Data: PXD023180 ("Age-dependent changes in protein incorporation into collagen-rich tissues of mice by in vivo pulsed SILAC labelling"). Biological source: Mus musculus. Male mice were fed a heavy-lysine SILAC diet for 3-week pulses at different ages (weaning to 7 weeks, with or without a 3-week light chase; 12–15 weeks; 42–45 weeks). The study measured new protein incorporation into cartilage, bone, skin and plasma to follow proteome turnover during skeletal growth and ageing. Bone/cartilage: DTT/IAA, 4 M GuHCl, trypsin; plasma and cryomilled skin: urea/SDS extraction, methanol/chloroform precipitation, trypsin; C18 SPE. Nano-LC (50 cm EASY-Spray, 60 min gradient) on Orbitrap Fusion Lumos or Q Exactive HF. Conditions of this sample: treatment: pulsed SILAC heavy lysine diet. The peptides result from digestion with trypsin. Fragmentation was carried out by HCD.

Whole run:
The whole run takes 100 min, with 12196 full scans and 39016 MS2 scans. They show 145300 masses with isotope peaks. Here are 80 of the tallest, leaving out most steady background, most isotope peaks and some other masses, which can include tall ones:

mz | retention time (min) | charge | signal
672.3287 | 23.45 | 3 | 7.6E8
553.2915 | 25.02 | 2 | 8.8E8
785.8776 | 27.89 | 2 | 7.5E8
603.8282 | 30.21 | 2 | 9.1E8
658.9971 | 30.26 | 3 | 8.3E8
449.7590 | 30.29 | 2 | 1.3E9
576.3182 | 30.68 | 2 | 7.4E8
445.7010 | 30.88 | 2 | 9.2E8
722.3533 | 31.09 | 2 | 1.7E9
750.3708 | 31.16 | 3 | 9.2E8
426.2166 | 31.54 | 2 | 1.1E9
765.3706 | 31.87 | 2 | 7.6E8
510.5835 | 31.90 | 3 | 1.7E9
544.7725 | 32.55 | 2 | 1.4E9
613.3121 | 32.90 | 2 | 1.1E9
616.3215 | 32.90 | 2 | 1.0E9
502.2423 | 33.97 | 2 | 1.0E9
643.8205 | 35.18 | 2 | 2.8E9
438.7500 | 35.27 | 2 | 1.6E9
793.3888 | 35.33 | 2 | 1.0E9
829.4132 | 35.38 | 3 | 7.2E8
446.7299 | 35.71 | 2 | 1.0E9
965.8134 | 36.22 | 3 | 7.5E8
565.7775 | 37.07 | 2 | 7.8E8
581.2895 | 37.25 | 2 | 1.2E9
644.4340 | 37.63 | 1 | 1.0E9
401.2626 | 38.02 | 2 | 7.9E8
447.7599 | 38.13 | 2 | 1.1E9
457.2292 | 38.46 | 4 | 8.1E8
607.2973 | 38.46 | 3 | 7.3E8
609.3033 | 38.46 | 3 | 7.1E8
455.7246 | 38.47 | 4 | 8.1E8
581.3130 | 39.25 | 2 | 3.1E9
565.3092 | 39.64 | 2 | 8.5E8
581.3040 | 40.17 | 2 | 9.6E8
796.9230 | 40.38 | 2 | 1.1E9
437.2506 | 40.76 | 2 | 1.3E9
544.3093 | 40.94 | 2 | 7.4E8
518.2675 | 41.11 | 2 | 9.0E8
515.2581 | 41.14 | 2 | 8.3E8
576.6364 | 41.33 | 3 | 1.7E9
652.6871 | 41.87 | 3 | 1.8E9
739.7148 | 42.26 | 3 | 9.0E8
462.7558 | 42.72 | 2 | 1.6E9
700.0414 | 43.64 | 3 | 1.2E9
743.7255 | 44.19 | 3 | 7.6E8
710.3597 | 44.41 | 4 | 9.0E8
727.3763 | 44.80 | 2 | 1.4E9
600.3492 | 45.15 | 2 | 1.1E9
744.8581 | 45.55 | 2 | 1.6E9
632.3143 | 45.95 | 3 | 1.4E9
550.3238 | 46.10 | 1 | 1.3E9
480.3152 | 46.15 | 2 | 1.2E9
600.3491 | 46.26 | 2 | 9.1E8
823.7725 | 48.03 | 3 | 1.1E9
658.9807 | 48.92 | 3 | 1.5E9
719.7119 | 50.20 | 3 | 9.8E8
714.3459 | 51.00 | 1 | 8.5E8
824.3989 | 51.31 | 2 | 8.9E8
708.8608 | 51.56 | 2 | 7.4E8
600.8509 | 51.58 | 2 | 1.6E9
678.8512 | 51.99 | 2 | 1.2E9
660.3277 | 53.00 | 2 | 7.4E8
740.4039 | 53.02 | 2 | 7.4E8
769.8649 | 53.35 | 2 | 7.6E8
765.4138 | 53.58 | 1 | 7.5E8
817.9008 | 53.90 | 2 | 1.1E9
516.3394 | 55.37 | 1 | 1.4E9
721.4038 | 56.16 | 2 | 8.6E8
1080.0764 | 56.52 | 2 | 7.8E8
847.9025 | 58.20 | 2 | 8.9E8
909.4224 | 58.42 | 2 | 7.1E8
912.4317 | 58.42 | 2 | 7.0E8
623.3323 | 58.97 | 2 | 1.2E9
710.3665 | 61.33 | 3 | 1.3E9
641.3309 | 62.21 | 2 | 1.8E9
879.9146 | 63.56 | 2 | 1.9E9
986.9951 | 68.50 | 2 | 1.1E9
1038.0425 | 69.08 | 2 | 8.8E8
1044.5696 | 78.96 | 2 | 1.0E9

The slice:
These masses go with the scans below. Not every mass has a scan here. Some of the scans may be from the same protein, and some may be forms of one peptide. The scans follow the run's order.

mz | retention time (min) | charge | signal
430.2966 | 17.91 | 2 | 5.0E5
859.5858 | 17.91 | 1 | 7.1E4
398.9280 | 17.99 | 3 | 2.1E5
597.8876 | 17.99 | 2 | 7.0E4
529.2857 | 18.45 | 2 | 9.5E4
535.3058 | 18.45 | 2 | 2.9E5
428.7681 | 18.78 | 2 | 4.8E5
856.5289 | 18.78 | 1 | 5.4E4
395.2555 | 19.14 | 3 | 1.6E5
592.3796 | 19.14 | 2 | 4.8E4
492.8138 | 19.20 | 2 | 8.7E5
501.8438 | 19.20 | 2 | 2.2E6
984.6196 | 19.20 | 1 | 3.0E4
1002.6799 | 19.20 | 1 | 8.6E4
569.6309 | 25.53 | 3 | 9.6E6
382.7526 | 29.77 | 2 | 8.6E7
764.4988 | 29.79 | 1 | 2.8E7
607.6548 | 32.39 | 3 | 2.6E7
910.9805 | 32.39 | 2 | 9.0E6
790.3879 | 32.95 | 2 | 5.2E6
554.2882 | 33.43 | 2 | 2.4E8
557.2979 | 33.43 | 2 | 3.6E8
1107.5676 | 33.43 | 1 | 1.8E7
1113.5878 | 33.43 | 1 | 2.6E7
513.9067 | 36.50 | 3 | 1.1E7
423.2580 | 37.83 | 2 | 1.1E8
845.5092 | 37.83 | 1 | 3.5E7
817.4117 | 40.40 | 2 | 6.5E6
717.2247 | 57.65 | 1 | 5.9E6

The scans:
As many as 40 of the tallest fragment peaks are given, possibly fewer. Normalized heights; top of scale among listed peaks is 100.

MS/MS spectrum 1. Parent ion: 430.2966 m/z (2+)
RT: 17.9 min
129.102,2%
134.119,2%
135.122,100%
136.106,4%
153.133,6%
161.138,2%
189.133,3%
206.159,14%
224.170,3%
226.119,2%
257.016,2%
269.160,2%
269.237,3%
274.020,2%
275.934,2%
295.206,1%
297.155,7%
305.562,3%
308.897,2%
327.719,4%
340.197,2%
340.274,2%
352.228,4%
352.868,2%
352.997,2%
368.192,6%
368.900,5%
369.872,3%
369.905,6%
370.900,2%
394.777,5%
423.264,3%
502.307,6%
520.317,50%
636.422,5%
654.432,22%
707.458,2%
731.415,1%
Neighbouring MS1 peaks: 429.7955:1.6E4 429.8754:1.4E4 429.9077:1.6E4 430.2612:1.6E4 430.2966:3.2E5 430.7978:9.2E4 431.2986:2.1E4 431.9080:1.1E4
Match: AK(+6.02)K(+6.02)PAGAAK(+6.02) 99%
From: Histone H1.2 (H1-2, P15864) (or a close relative)
Labelled peaks: 135.122 y1-H2O | 136.106 y1-NH3 | 153.133 y1 | 189.133 b2-NH3 | 206.159 b2 | 224.170 y2 | 226.119 internal-PAG | 269.237 internal-K(+6.02)K(+6.02) | 295.206 y3 | 297.155 internal-PAGA | 327.719 y7++ | 340.274 b3 | 352.228 y4 | 368.192 internal-PAGAA | 394.777 y8++ | 423.264 y5 | 520.317 y6 | 636.422 b7 | 654.432 y7 | 707.458 b8

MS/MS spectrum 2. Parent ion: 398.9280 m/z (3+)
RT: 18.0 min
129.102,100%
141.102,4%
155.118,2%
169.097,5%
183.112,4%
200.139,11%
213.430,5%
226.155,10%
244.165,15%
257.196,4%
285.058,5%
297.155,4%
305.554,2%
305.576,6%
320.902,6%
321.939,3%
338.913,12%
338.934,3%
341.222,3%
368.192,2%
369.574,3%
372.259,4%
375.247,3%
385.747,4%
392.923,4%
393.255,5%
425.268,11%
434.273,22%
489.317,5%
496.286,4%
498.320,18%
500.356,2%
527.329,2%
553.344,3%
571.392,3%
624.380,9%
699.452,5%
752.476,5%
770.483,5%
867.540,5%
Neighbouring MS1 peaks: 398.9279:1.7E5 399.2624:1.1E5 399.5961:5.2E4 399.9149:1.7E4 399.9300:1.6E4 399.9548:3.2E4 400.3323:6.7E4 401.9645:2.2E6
Match: AKKPAGAAKKPK 99%
From: Histone H1.2 (H1-2, P15864) (or a close relative)
Labelled peaks: 129.102 y1-H2O | 183.112 b2-NH3 | 200.139 b2 | 226.155 y2-H2O | 244.165 y2 | 297.155 internal-PAGA | 368.192 internal-PAGAA | 372.259 y3 | 375.247 y11+++ | 385.747 y8++ | 392.923 p-H2O+++ | 393.255 p-NH3+++ | 434.273 y9++ | 496.286 internal-PAGAAK | 498.320 y10++ | 500.356 y4 | 553.344 b6 | 571.392 y5 | 624.380 b7 | 699.452 y7 | 770.483 y8 | 867.540 y9

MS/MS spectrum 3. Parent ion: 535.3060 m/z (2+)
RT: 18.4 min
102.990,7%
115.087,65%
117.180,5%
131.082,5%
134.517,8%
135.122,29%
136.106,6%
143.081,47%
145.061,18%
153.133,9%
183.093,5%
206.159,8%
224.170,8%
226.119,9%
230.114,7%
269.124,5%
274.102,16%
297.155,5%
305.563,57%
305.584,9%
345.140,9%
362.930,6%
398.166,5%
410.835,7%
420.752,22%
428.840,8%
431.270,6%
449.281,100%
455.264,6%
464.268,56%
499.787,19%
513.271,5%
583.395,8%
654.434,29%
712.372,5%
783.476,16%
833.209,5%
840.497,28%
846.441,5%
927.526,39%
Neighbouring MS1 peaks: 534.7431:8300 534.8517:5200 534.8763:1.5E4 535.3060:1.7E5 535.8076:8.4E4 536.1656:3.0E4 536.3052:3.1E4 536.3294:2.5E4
Match: AASGEAK(+6.02)PQAK(+6.02) 99%
From: Histone H1.2 (H1-2, P15864)
Labelled peaks: 115.087 a2 | 135.122 y1-H2O | 136.106 y1-NH3 | 143.081 b2 | 145.061 internal-SG | 153.133 y1 | 206.159 y2-H2O | 224.170 y2 | 226.119 internal-PQ | 230.114 b3 | 269.124 b4-H2O | 274.102 internal-SGE | 297.155 internal-PQA | 345.140 internal-ASGE | 398.166 b5-H2O | 420.752 y8++ | 431.270 y4-H2O | 449.281 y4 | 455.264 y9-H2O++ | 464.268 y9++ | 499.787 y10++ | 583.395 y5 | 654.434 y6 | 783.476 y7 | 840.497 y8 | 846.441 b9 | 927.526 y9

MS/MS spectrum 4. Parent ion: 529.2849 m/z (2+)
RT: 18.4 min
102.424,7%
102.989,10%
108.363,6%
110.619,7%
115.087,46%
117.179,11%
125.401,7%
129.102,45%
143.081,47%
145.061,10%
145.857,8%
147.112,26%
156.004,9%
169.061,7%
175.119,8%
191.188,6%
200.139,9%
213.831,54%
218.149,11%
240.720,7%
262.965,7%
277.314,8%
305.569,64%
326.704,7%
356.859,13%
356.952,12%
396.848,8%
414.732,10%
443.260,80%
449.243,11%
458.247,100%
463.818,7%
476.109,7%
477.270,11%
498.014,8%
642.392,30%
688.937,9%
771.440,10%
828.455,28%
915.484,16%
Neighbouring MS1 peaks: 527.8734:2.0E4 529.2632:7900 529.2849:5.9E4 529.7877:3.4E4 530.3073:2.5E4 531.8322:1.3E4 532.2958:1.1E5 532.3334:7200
Compared with scan 3, the neutral mass is about 12.04 Da lighter. The peaks in common include scan 3's b2. Shifted by that mass, divided by the ion's charge: scan 3's y6 to 642.392, y7 to 771.440, y8 to 828.455, y8++ to 414.732, y9 to 915.484.
Match: AASGEAKPQAK 99%
From: Histone H1.2 (H1-2, P15864)
Labelled peaks: 115.087 a2 | 129.102 y1-H2O | 143.081 b2 | 145.061 internal-SG | 147.112 y1 | 200.139 y2-H2O | 218.149 y2 | 414.732 y8++ | 443.260 y4 | 449.243 y9-H2O++ | 458.247 y9++ | 642.392 y6 | 771.440 y7 | 828.455 y8 | 915.484 y9

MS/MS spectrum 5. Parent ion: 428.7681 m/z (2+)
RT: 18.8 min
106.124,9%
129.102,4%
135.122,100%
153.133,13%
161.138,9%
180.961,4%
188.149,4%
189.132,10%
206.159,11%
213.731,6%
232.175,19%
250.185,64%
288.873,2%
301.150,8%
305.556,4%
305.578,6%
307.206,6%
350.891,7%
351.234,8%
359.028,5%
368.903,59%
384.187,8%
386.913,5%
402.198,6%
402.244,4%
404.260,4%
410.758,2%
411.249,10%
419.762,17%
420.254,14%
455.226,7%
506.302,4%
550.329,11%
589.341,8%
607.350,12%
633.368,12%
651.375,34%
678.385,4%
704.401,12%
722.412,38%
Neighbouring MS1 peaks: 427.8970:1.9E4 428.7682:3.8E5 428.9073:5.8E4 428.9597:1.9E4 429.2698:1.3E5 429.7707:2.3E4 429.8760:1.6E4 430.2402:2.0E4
Match: K(+6.02)ATGAATPK(+6.02) 99%
From: Histone H1.2 (H1-2, P15864) (or a close relative)
Labelled peaks: 135.122 y1-H2O | 153.133 y1 | 188.149 b2-H2O | 189.132 b2-NH3 | 206.159 b2 | 232.175 y2-H2O | 250.185 y2 | 301.150 internal-ATGA | 307.206 b3 | 351.234 y3 | 404.260 y4-H2O | 419.762 p-H2O++ | 420.254 p-NH3++ | 506.302 b6 | 550.329 y6 | 589.341 b7-H2O | 607.350 b7 | 633.368 y7-H2O | 651.375 y7 | 704.401 b8 | 722.412 y8

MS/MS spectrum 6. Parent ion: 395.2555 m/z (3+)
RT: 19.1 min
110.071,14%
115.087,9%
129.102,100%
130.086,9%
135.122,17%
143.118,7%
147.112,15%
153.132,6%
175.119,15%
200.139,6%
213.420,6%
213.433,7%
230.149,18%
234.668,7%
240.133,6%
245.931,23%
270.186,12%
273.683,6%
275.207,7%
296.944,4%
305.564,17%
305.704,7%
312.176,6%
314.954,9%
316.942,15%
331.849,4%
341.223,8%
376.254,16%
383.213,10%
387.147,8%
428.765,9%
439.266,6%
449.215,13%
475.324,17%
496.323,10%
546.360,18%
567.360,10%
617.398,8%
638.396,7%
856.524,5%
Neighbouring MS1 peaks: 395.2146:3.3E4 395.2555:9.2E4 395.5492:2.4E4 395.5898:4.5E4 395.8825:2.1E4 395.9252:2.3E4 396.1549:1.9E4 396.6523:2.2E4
Match: AKKPAAAAVTKK 99%
From: Histone H1.2 (H1-2, P15864)
Labelled peaks: 129.102 y1-H2O | 130.086 y1-NH3 | 147.112 y1 | 200.139 b2 | 240.133 internal-PAA | 273.683 y5++ | 275.207 y2 | 376.254 y3 | 428.765 y9++ | 475.324 y4 | 496.323 b5 | 546.360 y5 | 567.360 b6 | 617.398 y6 | 638.396 b7 | 856.524 y9

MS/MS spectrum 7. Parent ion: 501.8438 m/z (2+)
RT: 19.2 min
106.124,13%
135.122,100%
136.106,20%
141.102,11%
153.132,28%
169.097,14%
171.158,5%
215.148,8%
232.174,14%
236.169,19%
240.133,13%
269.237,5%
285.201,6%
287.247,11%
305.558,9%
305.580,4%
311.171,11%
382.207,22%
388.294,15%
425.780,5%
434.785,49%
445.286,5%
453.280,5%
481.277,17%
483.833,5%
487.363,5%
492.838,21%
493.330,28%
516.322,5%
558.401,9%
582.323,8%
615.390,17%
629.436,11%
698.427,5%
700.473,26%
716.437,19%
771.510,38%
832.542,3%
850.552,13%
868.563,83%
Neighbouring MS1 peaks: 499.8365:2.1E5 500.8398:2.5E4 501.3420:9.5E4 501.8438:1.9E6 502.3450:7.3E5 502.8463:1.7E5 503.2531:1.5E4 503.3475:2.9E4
Match: K(+6.02)PAAAAVTK(+6.02)K(+6.02) 99%
From: Histone H1.2 (H1-2, P15864)
Labelled peaks: 135.122 y1-H2O | 136.106 y1-NH3 | 141.102 internal-PA-CO | 153.132 y1 | 169.097 internal-PA | 215.148 b2-NH3 | 232.174 b2 | 236.169 internal-TK(+6.02) | 240.133 internal-PAA | 269.237 y2-H2O | 285.201 b3-H2O | 287.247 y2 | 311.171 internal-PAAA | 382.207 internal-PAAAA | 388.294 y3 | 425.780 b9++ | 434.785 y9++ | 445.286 b5 | 481.277 internal-PAAAAV | 487.363 y4 | 492.838 p-H2O++ | 493.330 p-NH3++ | 516.322 b6 | 558.401 y5 | 615.390 b7 | 629.436 y6 | 698.427 b8-H2O | 700.473 y7 | 716.437 b8 | 771.510 y8 | 832.542 b9-H2O | 850.552 b9 | 868.563 y9

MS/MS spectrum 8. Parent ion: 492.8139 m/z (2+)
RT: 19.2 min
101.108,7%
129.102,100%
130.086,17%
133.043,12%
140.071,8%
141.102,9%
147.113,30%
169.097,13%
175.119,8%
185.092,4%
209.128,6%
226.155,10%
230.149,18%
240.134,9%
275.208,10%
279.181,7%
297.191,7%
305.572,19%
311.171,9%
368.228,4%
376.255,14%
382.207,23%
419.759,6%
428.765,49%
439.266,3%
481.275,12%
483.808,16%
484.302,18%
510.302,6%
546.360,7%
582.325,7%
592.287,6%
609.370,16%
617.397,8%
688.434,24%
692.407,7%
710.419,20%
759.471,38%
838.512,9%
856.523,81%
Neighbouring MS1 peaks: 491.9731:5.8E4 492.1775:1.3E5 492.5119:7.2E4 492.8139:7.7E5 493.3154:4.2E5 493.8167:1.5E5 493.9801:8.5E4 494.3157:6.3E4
Against scan 6, the neutral mass is about 199.13 Da lighter. Shared peaks include scan 6's y1, y2, y3, y5, y6, y9 and y9++. Shifted by that mass: that scan's b5 to 297.191 (b3 here), b6 to 368.228 (b4 here), b7 to 439.266 (b5 here).
Match: KPAAAAVTKK 99%
From: Histone H1.2 (H1-2, P15864)
Labelled peaks: 101.108 a1 | 129.102 y1-H2O | 130.086 y1-NH3 | 141.102 internal-PA-CO | 147.113 y1 | 169.097 internal-PA | 209.128 b2-NH3 | 226.155 b2 | 230.149 internal-TK | 240.134 internal-PAA | 275.208 y2 | 279.181 b3-H2O | 297.191 b3 | 311.171 internal-PAAA | 368.228 b4 | 376.255 y3 | 382.207 internal-PAAAA | 419.759 b9++ | 428.765 y9++ | 439.266 b5 | 481.275 internal-PAAAAV | 483.808 p-H2O++ | 484.302 p-NH3++ | 510.302 b6 | 546.360 y5 | 609.370 b7 | 617.397 y6 | 688.434 y7 | 692.407 b8-H2O | 710.419 b8 | 759.471 y8 | 838.512 b9 | 856.523 y9

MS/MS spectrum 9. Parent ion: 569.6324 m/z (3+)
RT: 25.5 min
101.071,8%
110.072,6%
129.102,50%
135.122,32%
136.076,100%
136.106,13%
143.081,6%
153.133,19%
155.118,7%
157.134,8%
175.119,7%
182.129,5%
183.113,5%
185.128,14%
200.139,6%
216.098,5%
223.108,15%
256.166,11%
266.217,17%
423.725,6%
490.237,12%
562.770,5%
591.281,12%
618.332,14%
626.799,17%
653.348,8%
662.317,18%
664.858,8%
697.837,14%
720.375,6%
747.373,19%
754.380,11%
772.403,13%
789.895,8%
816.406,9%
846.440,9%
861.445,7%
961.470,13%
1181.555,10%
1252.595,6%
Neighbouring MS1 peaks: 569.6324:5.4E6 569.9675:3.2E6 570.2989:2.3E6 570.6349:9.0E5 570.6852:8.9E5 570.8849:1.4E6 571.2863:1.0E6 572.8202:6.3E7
Match: KALAAAGYDVEKNNSR 99%
From: Histone H1.2 (H1-2, P15864) (or a close relative)
Labelled peaks: 136.076 Imm-Y | 143.081 internal-AA | 157.134 internal-AL-CO | 175.119 y1 | 182.129 b2-H2O | 183.113 b2-NH3 | 185.128 internal-AL | 200.139 b2 | 256.166 internal-ALA | 423.725 y7++ | 490.237 y4 | 562.770 y9++ | 591.281 y10++ | 618.332 y5 | 626.799 y11++ | 662.317 y12++ | 697.837 y13++ | 747.373 y6 | 754.380 y14++ | 789.895 y15++ | 846.440 y7 | 861.445 b9 | 961.470 y8 | 1181.555 y10 | 1252.595 y11

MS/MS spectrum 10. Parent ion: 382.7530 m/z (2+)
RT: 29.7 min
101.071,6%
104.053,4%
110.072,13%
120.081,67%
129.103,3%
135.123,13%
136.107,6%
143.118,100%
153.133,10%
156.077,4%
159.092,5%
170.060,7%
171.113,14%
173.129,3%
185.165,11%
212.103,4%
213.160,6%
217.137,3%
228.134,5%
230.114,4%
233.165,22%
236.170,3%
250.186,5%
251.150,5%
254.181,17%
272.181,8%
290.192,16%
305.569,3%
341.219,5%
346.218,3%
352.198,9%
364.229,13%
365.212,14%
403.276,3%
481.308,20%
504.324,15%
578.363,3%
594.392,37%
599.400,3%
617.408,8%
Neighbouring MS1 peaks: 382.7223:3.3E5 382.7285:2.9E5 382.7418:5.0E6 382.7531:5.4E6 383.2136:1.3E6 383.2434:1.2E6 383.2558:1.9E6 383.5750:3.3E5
Match: GILVQTK(+6.02) 99%
From: Histone H1.2 (H1-2, P15864)
Labelled peaks: 101.071 Imm-Q | 135.123 y1-H2O | 136.107 y1-NH3 | 143.118 a2 | 153.133 y1 | 171.113 b2 | 185.165 internal-LV-CO | 212.103 internal-QT-H2O | 213.160 internal-LV | 228.134 internal-VQ | 230.114 internal-QT | 236.170 y2-H2O | 254.181 y2 | 341.219 internal-LVQ | 364.229 y3-H2O | 365.212 y3-NH3 | 481.308 y4 | 594.392 y5

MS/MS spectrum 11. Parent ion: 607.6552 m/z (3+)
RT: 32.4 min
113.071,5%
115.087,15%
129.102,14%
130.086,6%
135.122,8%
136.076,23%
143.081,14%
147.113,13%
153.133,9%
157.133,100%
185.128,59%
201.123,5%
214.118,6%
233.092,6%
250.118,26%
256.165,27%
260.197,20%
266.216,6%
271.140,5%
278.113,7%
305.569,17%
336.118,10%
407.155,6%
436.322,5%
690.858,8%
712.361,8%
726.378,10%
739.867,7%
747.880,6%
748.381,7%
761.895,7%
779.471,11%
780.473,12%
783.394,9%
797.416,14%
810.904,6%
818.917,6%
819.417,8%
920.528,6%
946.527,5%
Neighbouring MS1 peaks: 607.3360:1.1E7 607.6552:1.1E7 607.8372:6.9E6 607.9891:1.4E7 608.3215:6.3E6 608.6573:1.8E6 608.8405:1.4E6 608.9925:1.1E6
Match: ALAAAGYDVEKNNSR(+0.98)IK 35% / other 65%
From: Histone H1.2 (H1-2, P15864) (or a close relative), if the peptide is right
Labelled peaks: 115.087 internal-AA-CO | 129.102 y1-H2O | 130.086 y1-NH3 | 136.076 Imm-Y | 143.081 internal-AA | 147.113 y1 | 157.133 a2 | 185.128 b2 | 214.118 internal-AAA | 256.165 b3 | 260.197 y2 | 271.140 internal-AAAG | 336.118 internal-GYD | 407.155 internal-AGYD | 712.361 y12++ | 747.880 y13++ | 748.381 y13++ isotope | 783.394 y14++ | 818.917 y15++ | 819.417 y15++ isotope

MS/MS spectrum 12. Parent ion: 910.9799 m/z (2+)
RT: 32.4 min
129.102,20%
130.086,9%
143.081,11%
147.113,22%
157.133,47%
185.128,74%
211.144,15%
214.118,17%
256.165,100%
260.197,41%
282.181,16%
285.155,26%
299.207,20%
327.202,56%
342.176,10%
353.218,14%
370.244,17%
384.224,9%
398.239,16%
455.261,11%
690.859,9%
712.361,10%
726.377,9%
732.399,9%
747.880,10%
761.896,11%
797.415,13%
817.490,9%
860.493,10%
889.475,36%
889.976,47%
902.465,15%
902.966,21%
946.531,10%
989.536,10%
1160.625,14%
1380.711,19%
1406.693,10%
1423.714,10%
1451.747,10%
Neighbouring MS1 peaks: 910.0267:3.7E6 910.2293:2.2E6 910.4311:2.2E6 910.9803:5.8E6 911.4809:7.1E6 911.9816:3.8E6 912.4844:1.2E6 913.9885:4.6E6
Match: ALAAAGYDVEKNNSR(+0.98)IK 85% / other 15%
From: Histone H1.2 (H1-2, P15864) (or a close relative)
Labelled peaks: 129.102 y1-H2O | 130.086 y1-NH3 | 143.081 internal-AA | 147.113 y1 | 157.133 a2 | 185.128 b2 | 214.118 internal-AAA | 256.165 b3 | 260.197 y2 | 299.207 a4 | 327.202 b4 | 370.244 a5 | 398.239 b5 | 455.261 b6 | 712.361 y12++ | 732.399 y6 | 747.880 y13++ | 860.493 y7 | 902.465 p-NH3++ | 902.966 p-NH3++ isotope | 989.536 y8 | 1406.693 y12-NH3 | 1423.714 y12

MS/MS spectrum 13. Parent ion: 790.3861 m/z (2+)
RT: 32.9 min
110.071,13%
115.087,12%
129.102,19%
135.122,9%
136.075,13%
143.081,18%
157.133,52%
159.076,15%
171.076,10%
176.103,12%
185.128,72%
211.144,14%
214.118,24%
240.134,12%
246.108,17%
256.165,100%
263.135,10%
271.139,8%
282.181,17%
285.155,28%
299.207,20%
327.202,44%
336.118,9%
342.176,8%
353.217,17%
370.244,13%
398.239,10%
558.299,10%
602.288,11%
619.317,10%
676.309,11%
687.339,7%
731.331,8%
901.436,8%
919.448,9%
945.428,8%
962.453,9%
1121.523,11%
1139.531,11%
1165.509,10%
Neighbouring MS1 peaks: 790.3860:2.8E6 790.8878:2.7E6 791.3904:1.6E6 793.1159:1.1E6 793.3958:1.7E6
Relative to scan 12, this peptide measures about 241.19 Da lighter. The peaks in common include that scan's b2, b3, b4 and b5. Moved by the same mass: scan 12's y7 to 619.317 (y5 here).
Match: ALAAAGYDVEKNNSR(+0.98) 90%
From: Histone H1.2 (H1-2, P15864) (or a close relative)
Labelled peaks: 115.087 internal-AA-CO | 136.075 Imm-Y | 143.081 internal-AA | 157.133 a2 | 159.076 y1-NH3 | 176.103 y1 | 185.128 b2 | 214.118 internal-AAA | 246.108 y2-NH3 | 256.165 b3 | 263.135 y2 | 271.139 internal-AAAG | 299.207 a4 | 327.202 b4 | 336.118 internal-GYD | 370.244 a5 | 398.239 b5 | 602.288 y5-NH3 | 619.317 y5 | 731.331 y6-NH3 | 945.428 y8-NH3 | 962.453 y8 | 1165.509 y10-NH3

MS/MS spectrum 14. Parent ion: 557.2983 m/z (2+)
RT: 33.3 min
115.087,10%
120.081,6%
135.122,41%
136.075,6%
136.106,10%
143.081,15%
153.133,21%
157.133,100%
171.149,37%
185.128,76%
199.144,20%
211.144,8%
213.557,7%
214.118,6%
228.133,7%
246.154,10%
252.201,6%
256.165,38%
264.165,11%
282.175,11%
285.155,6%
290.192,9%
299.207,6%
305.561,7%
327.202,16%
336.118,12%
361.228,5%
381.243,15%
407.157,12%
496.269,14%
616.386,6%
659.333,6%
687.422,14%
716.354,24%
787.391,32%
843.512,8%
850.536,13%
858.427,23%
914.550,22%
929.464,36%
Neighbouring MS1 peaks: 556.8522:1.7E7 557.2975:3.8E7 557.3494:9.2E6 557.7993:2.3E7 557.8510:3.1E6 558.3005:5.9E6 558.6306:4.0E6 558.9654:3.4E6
Relative to scan 13, the neutral mass is about 466.18 Da lighter. The peaks in common include scan 13's b2, b3 and b4. Moved by the same mass: that scan's y8 to 496.269 (y4 here).
Match: ALAAAGYDVEK(+6.02) 99%
From: Histone H1.2 (H1-2, P15864) (or a close relative)
Labelled peaks: 115.087 internal-AA-CO | 135.122 y1-H2O | 136.075 Imm-Y | 136.106 y1-NH3 | 143.081 internal-AA | 153.133 y1 | 157.133 a2 | 185.128 b2 | 214.118 internal-AAA | 256.165 b3 | 264.165 y2-H2O | 282.175 y2 | 299.207 a4 | 327.202 b4 | 336.118 internal-GYD | 381.243 y3 | 407.157 internal-AGYD | 496.269 y4 | 659.333 y5 | 716.354 y6 | 787.391 y7 | 858.427 y8 | 929.464 y9

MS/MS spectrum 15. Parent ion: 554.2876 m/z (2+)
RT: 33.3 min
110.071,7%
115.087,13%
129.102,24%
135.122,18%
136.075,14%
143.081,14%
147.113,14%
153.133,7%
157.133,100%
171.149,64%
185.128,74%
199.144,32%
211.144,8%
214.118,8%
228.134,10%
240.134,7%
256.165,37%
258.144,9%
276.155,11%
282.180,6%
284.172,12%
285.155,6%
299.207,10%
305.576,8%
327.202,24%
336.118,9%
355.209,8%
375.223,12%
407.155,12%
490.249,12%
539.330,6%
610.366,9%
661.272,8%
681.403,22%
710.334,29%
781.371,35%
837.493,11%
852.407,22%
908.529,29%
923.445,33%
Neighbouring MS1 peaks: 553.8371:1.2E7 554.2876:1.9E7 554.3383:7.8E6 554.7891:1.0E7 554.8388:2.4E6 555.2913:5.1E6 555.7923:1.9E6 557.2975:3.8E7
Compared with scan 14, the neutral mass is about 6.02 Da lighter. Recurring here: scan 14's b2, b3 and b4. Shifted by that mass: scan 14's y1 to 147.113, y2 to 276.155, y3 to 375.223, y4 to 490.249, y6 to 710.334.
Match: ALAAAGYDVEK 99%
From: Histone H1.2 (H1-2, P15864) (or a close relative)
Labelled peaks: 115.087 internal-AA-CO | 129.102 y1-H2O | 136.075 Imm-Y | 143.081 internal-AA | 147.113 y1 | 157.133 a2 | 185.128 b2 | 214.118 internal-AAA | 256.165 b3 | 258.144 y2-H2O | 276.155 y2 | 299.207 a4 | 327.202 b4 | 336.118 internal-GYD | 375.223 y3 | 407.155 internal-AGYD | 490.249 y4 | 710.334 y6 | 781.371 y7 | 852.407 y8 | 923.445 y9
Another precursor seems to contribute: VVAGVAAALAHK (2+, m/z 553.84): 199.144 b2 | 284.172 y2 | 355.209 y3 | 539.330 y5 | 610.366 y6 | 681.403 y7 | 837.493 y9 | 908.529 y10

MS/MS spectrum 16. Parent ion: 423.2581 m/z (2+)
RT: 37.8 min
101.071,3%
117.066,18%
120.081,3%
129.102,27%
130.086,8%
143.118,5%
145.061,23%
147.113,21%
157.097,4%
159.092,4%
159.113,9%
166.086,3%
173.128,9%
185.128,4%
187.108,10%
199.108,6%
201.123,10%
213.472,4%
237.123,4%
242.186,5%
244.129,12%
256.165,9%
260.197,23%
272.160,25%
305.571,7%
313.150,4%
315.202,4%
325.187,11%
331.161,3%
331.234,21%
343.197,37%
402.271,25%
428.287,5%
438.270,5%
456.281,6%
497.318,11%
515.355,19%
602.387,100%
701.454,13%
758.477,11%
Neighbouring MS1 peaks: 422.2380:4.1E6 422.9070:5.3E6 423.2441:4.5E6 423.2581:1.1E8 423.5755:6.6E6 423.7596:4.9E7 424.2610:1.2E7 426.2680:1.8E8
Match: SGVSLAALK 99%
From: Histone H1.2 (H1-2, P15864) (or a close relative)
Labelled peaks: 117.066 a2 | 129.102 y1-H2O | 130.086 y1-NH3 | 145.061 b2 | 147.113 y1 | 157.097 internal-GV | 159.113 internal-VS-CO | 173.128 internal-SL-CO | 185.128 internal-LA | 187.108 internal-VS | 201.123 internal-SL | 242.186 y2-H2O | 244.129 b3 | 256.165 internal-LAA | 260.197 y2 | 272.160 internal-SLA | 313.150 b4-H2O | 331.161 b4 | 331.234 y3 | 343.197 internal-SLAA | 402.271 y4 | 515.355 y5 | 602.387 y6 | 701.454 y7 | 758.477 y8

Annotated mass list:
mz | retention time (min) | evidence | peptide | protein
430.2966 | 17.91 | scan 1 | AK(+6.02)K(+6.02)PAGAAK(+6.02) | H1-2 (or a close relative)
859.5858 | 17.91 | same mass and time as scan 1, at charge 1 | AK(+6.02)K(+6.02)PAGAAK(+6.02) | H1-2 (or a close relative)
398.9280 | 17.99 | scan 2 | AKKPAGAAKKPK | H1-2 (or a close relative)
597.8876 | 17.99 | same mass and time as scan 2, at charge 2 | AKKPAGAAKKPK | H1-2 (or a close relative)
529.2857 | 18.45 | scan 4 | AASGEAKPQAK | H1-2
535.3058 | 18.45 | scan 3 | AASGEAK(+6.02)PQAK(+6.02) | H1-2
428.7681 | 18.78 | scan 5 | K(+6.02)ATGAATPK(+6.02) | H1-2 (or a close relative)
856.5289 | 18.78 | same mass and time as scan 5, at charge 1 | K(+6.02)ATGAATPK(+6.02) | H1-2 (or a close relative)
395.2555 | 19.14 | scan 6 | AKKPAAAAVTKK | H1-2
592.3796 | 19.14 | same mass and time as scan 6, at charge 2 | AKKPAAAAVTKK | H1-2
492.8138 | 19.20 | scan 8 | KPAAAAVTKK | H1-2
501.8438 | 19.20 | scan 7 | K(+6.02)PAAAAVTK(+6.02)K(+6.02) | H1-2
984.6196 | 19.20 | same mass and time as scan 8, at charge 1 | KPAAAAVTKK | H1-2
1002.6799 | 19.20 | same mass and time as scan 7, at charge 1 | K(+6.02)PAAAAVTK(+6.02)K(+6.02) | H1-2
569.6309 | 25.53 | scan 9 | KALAAAGYDVEKNNSR | H1-2 (or a close relative)
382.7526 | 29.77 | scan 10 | GILVQTK(+6.02) | H1-2
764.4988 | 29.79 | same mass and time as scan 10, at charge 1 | GILVQTK(+6.02) | H1-2
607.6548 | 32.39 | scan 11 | ALAAAGYDVEKNNSR(+0.98)IK (only a guess) | H1-2 (or a close relative), if the peptide is right
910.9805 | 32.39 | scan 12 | ALAAAGYDVEKNNSR(+0.98)IK | H1-2 (or a close relative)
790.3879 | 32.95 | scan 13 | ALAAAGYDVEKNNSR(+0.98) | H1-2 (or a close relative)
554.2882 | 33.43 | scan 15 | ALAAAGYDVEK | H1-2 (or a close relative)
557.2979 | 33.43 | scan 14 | ALAAAGYDVEK(+6.02) | H1-2 (or a close relative)
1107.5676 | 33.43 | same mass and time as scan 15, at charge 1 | ALAAAGYDVEK | H1-2 (or a close relative)
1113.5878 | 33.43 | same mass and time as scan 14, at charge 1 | ALAAAGYDVEK(+6.02) | H1-2 (or a close relative)
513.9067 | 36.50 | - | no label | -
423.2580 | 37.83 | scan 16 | SGVSLAALK | H1-2 (or a close relative)
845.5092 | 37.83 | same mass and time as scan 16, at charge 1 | SGVSLAALK | H1-2 (or a close relative)
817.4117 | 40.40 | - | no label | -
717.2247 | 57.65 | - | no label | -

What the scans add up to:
- Scans 1, 2, 3, 4, 5, 6, 7, 8, 9, 10, 12, 13, 14, 15 and 16: 12 peptides of Histone H1.2 (H1-2, P15864). These scans cover residues 55-81, 91-97, 111-121, 128-148 and 158-169 of its 212 residues. 8 of the peptides could also come from a close relative. Scan 11 may belong here too.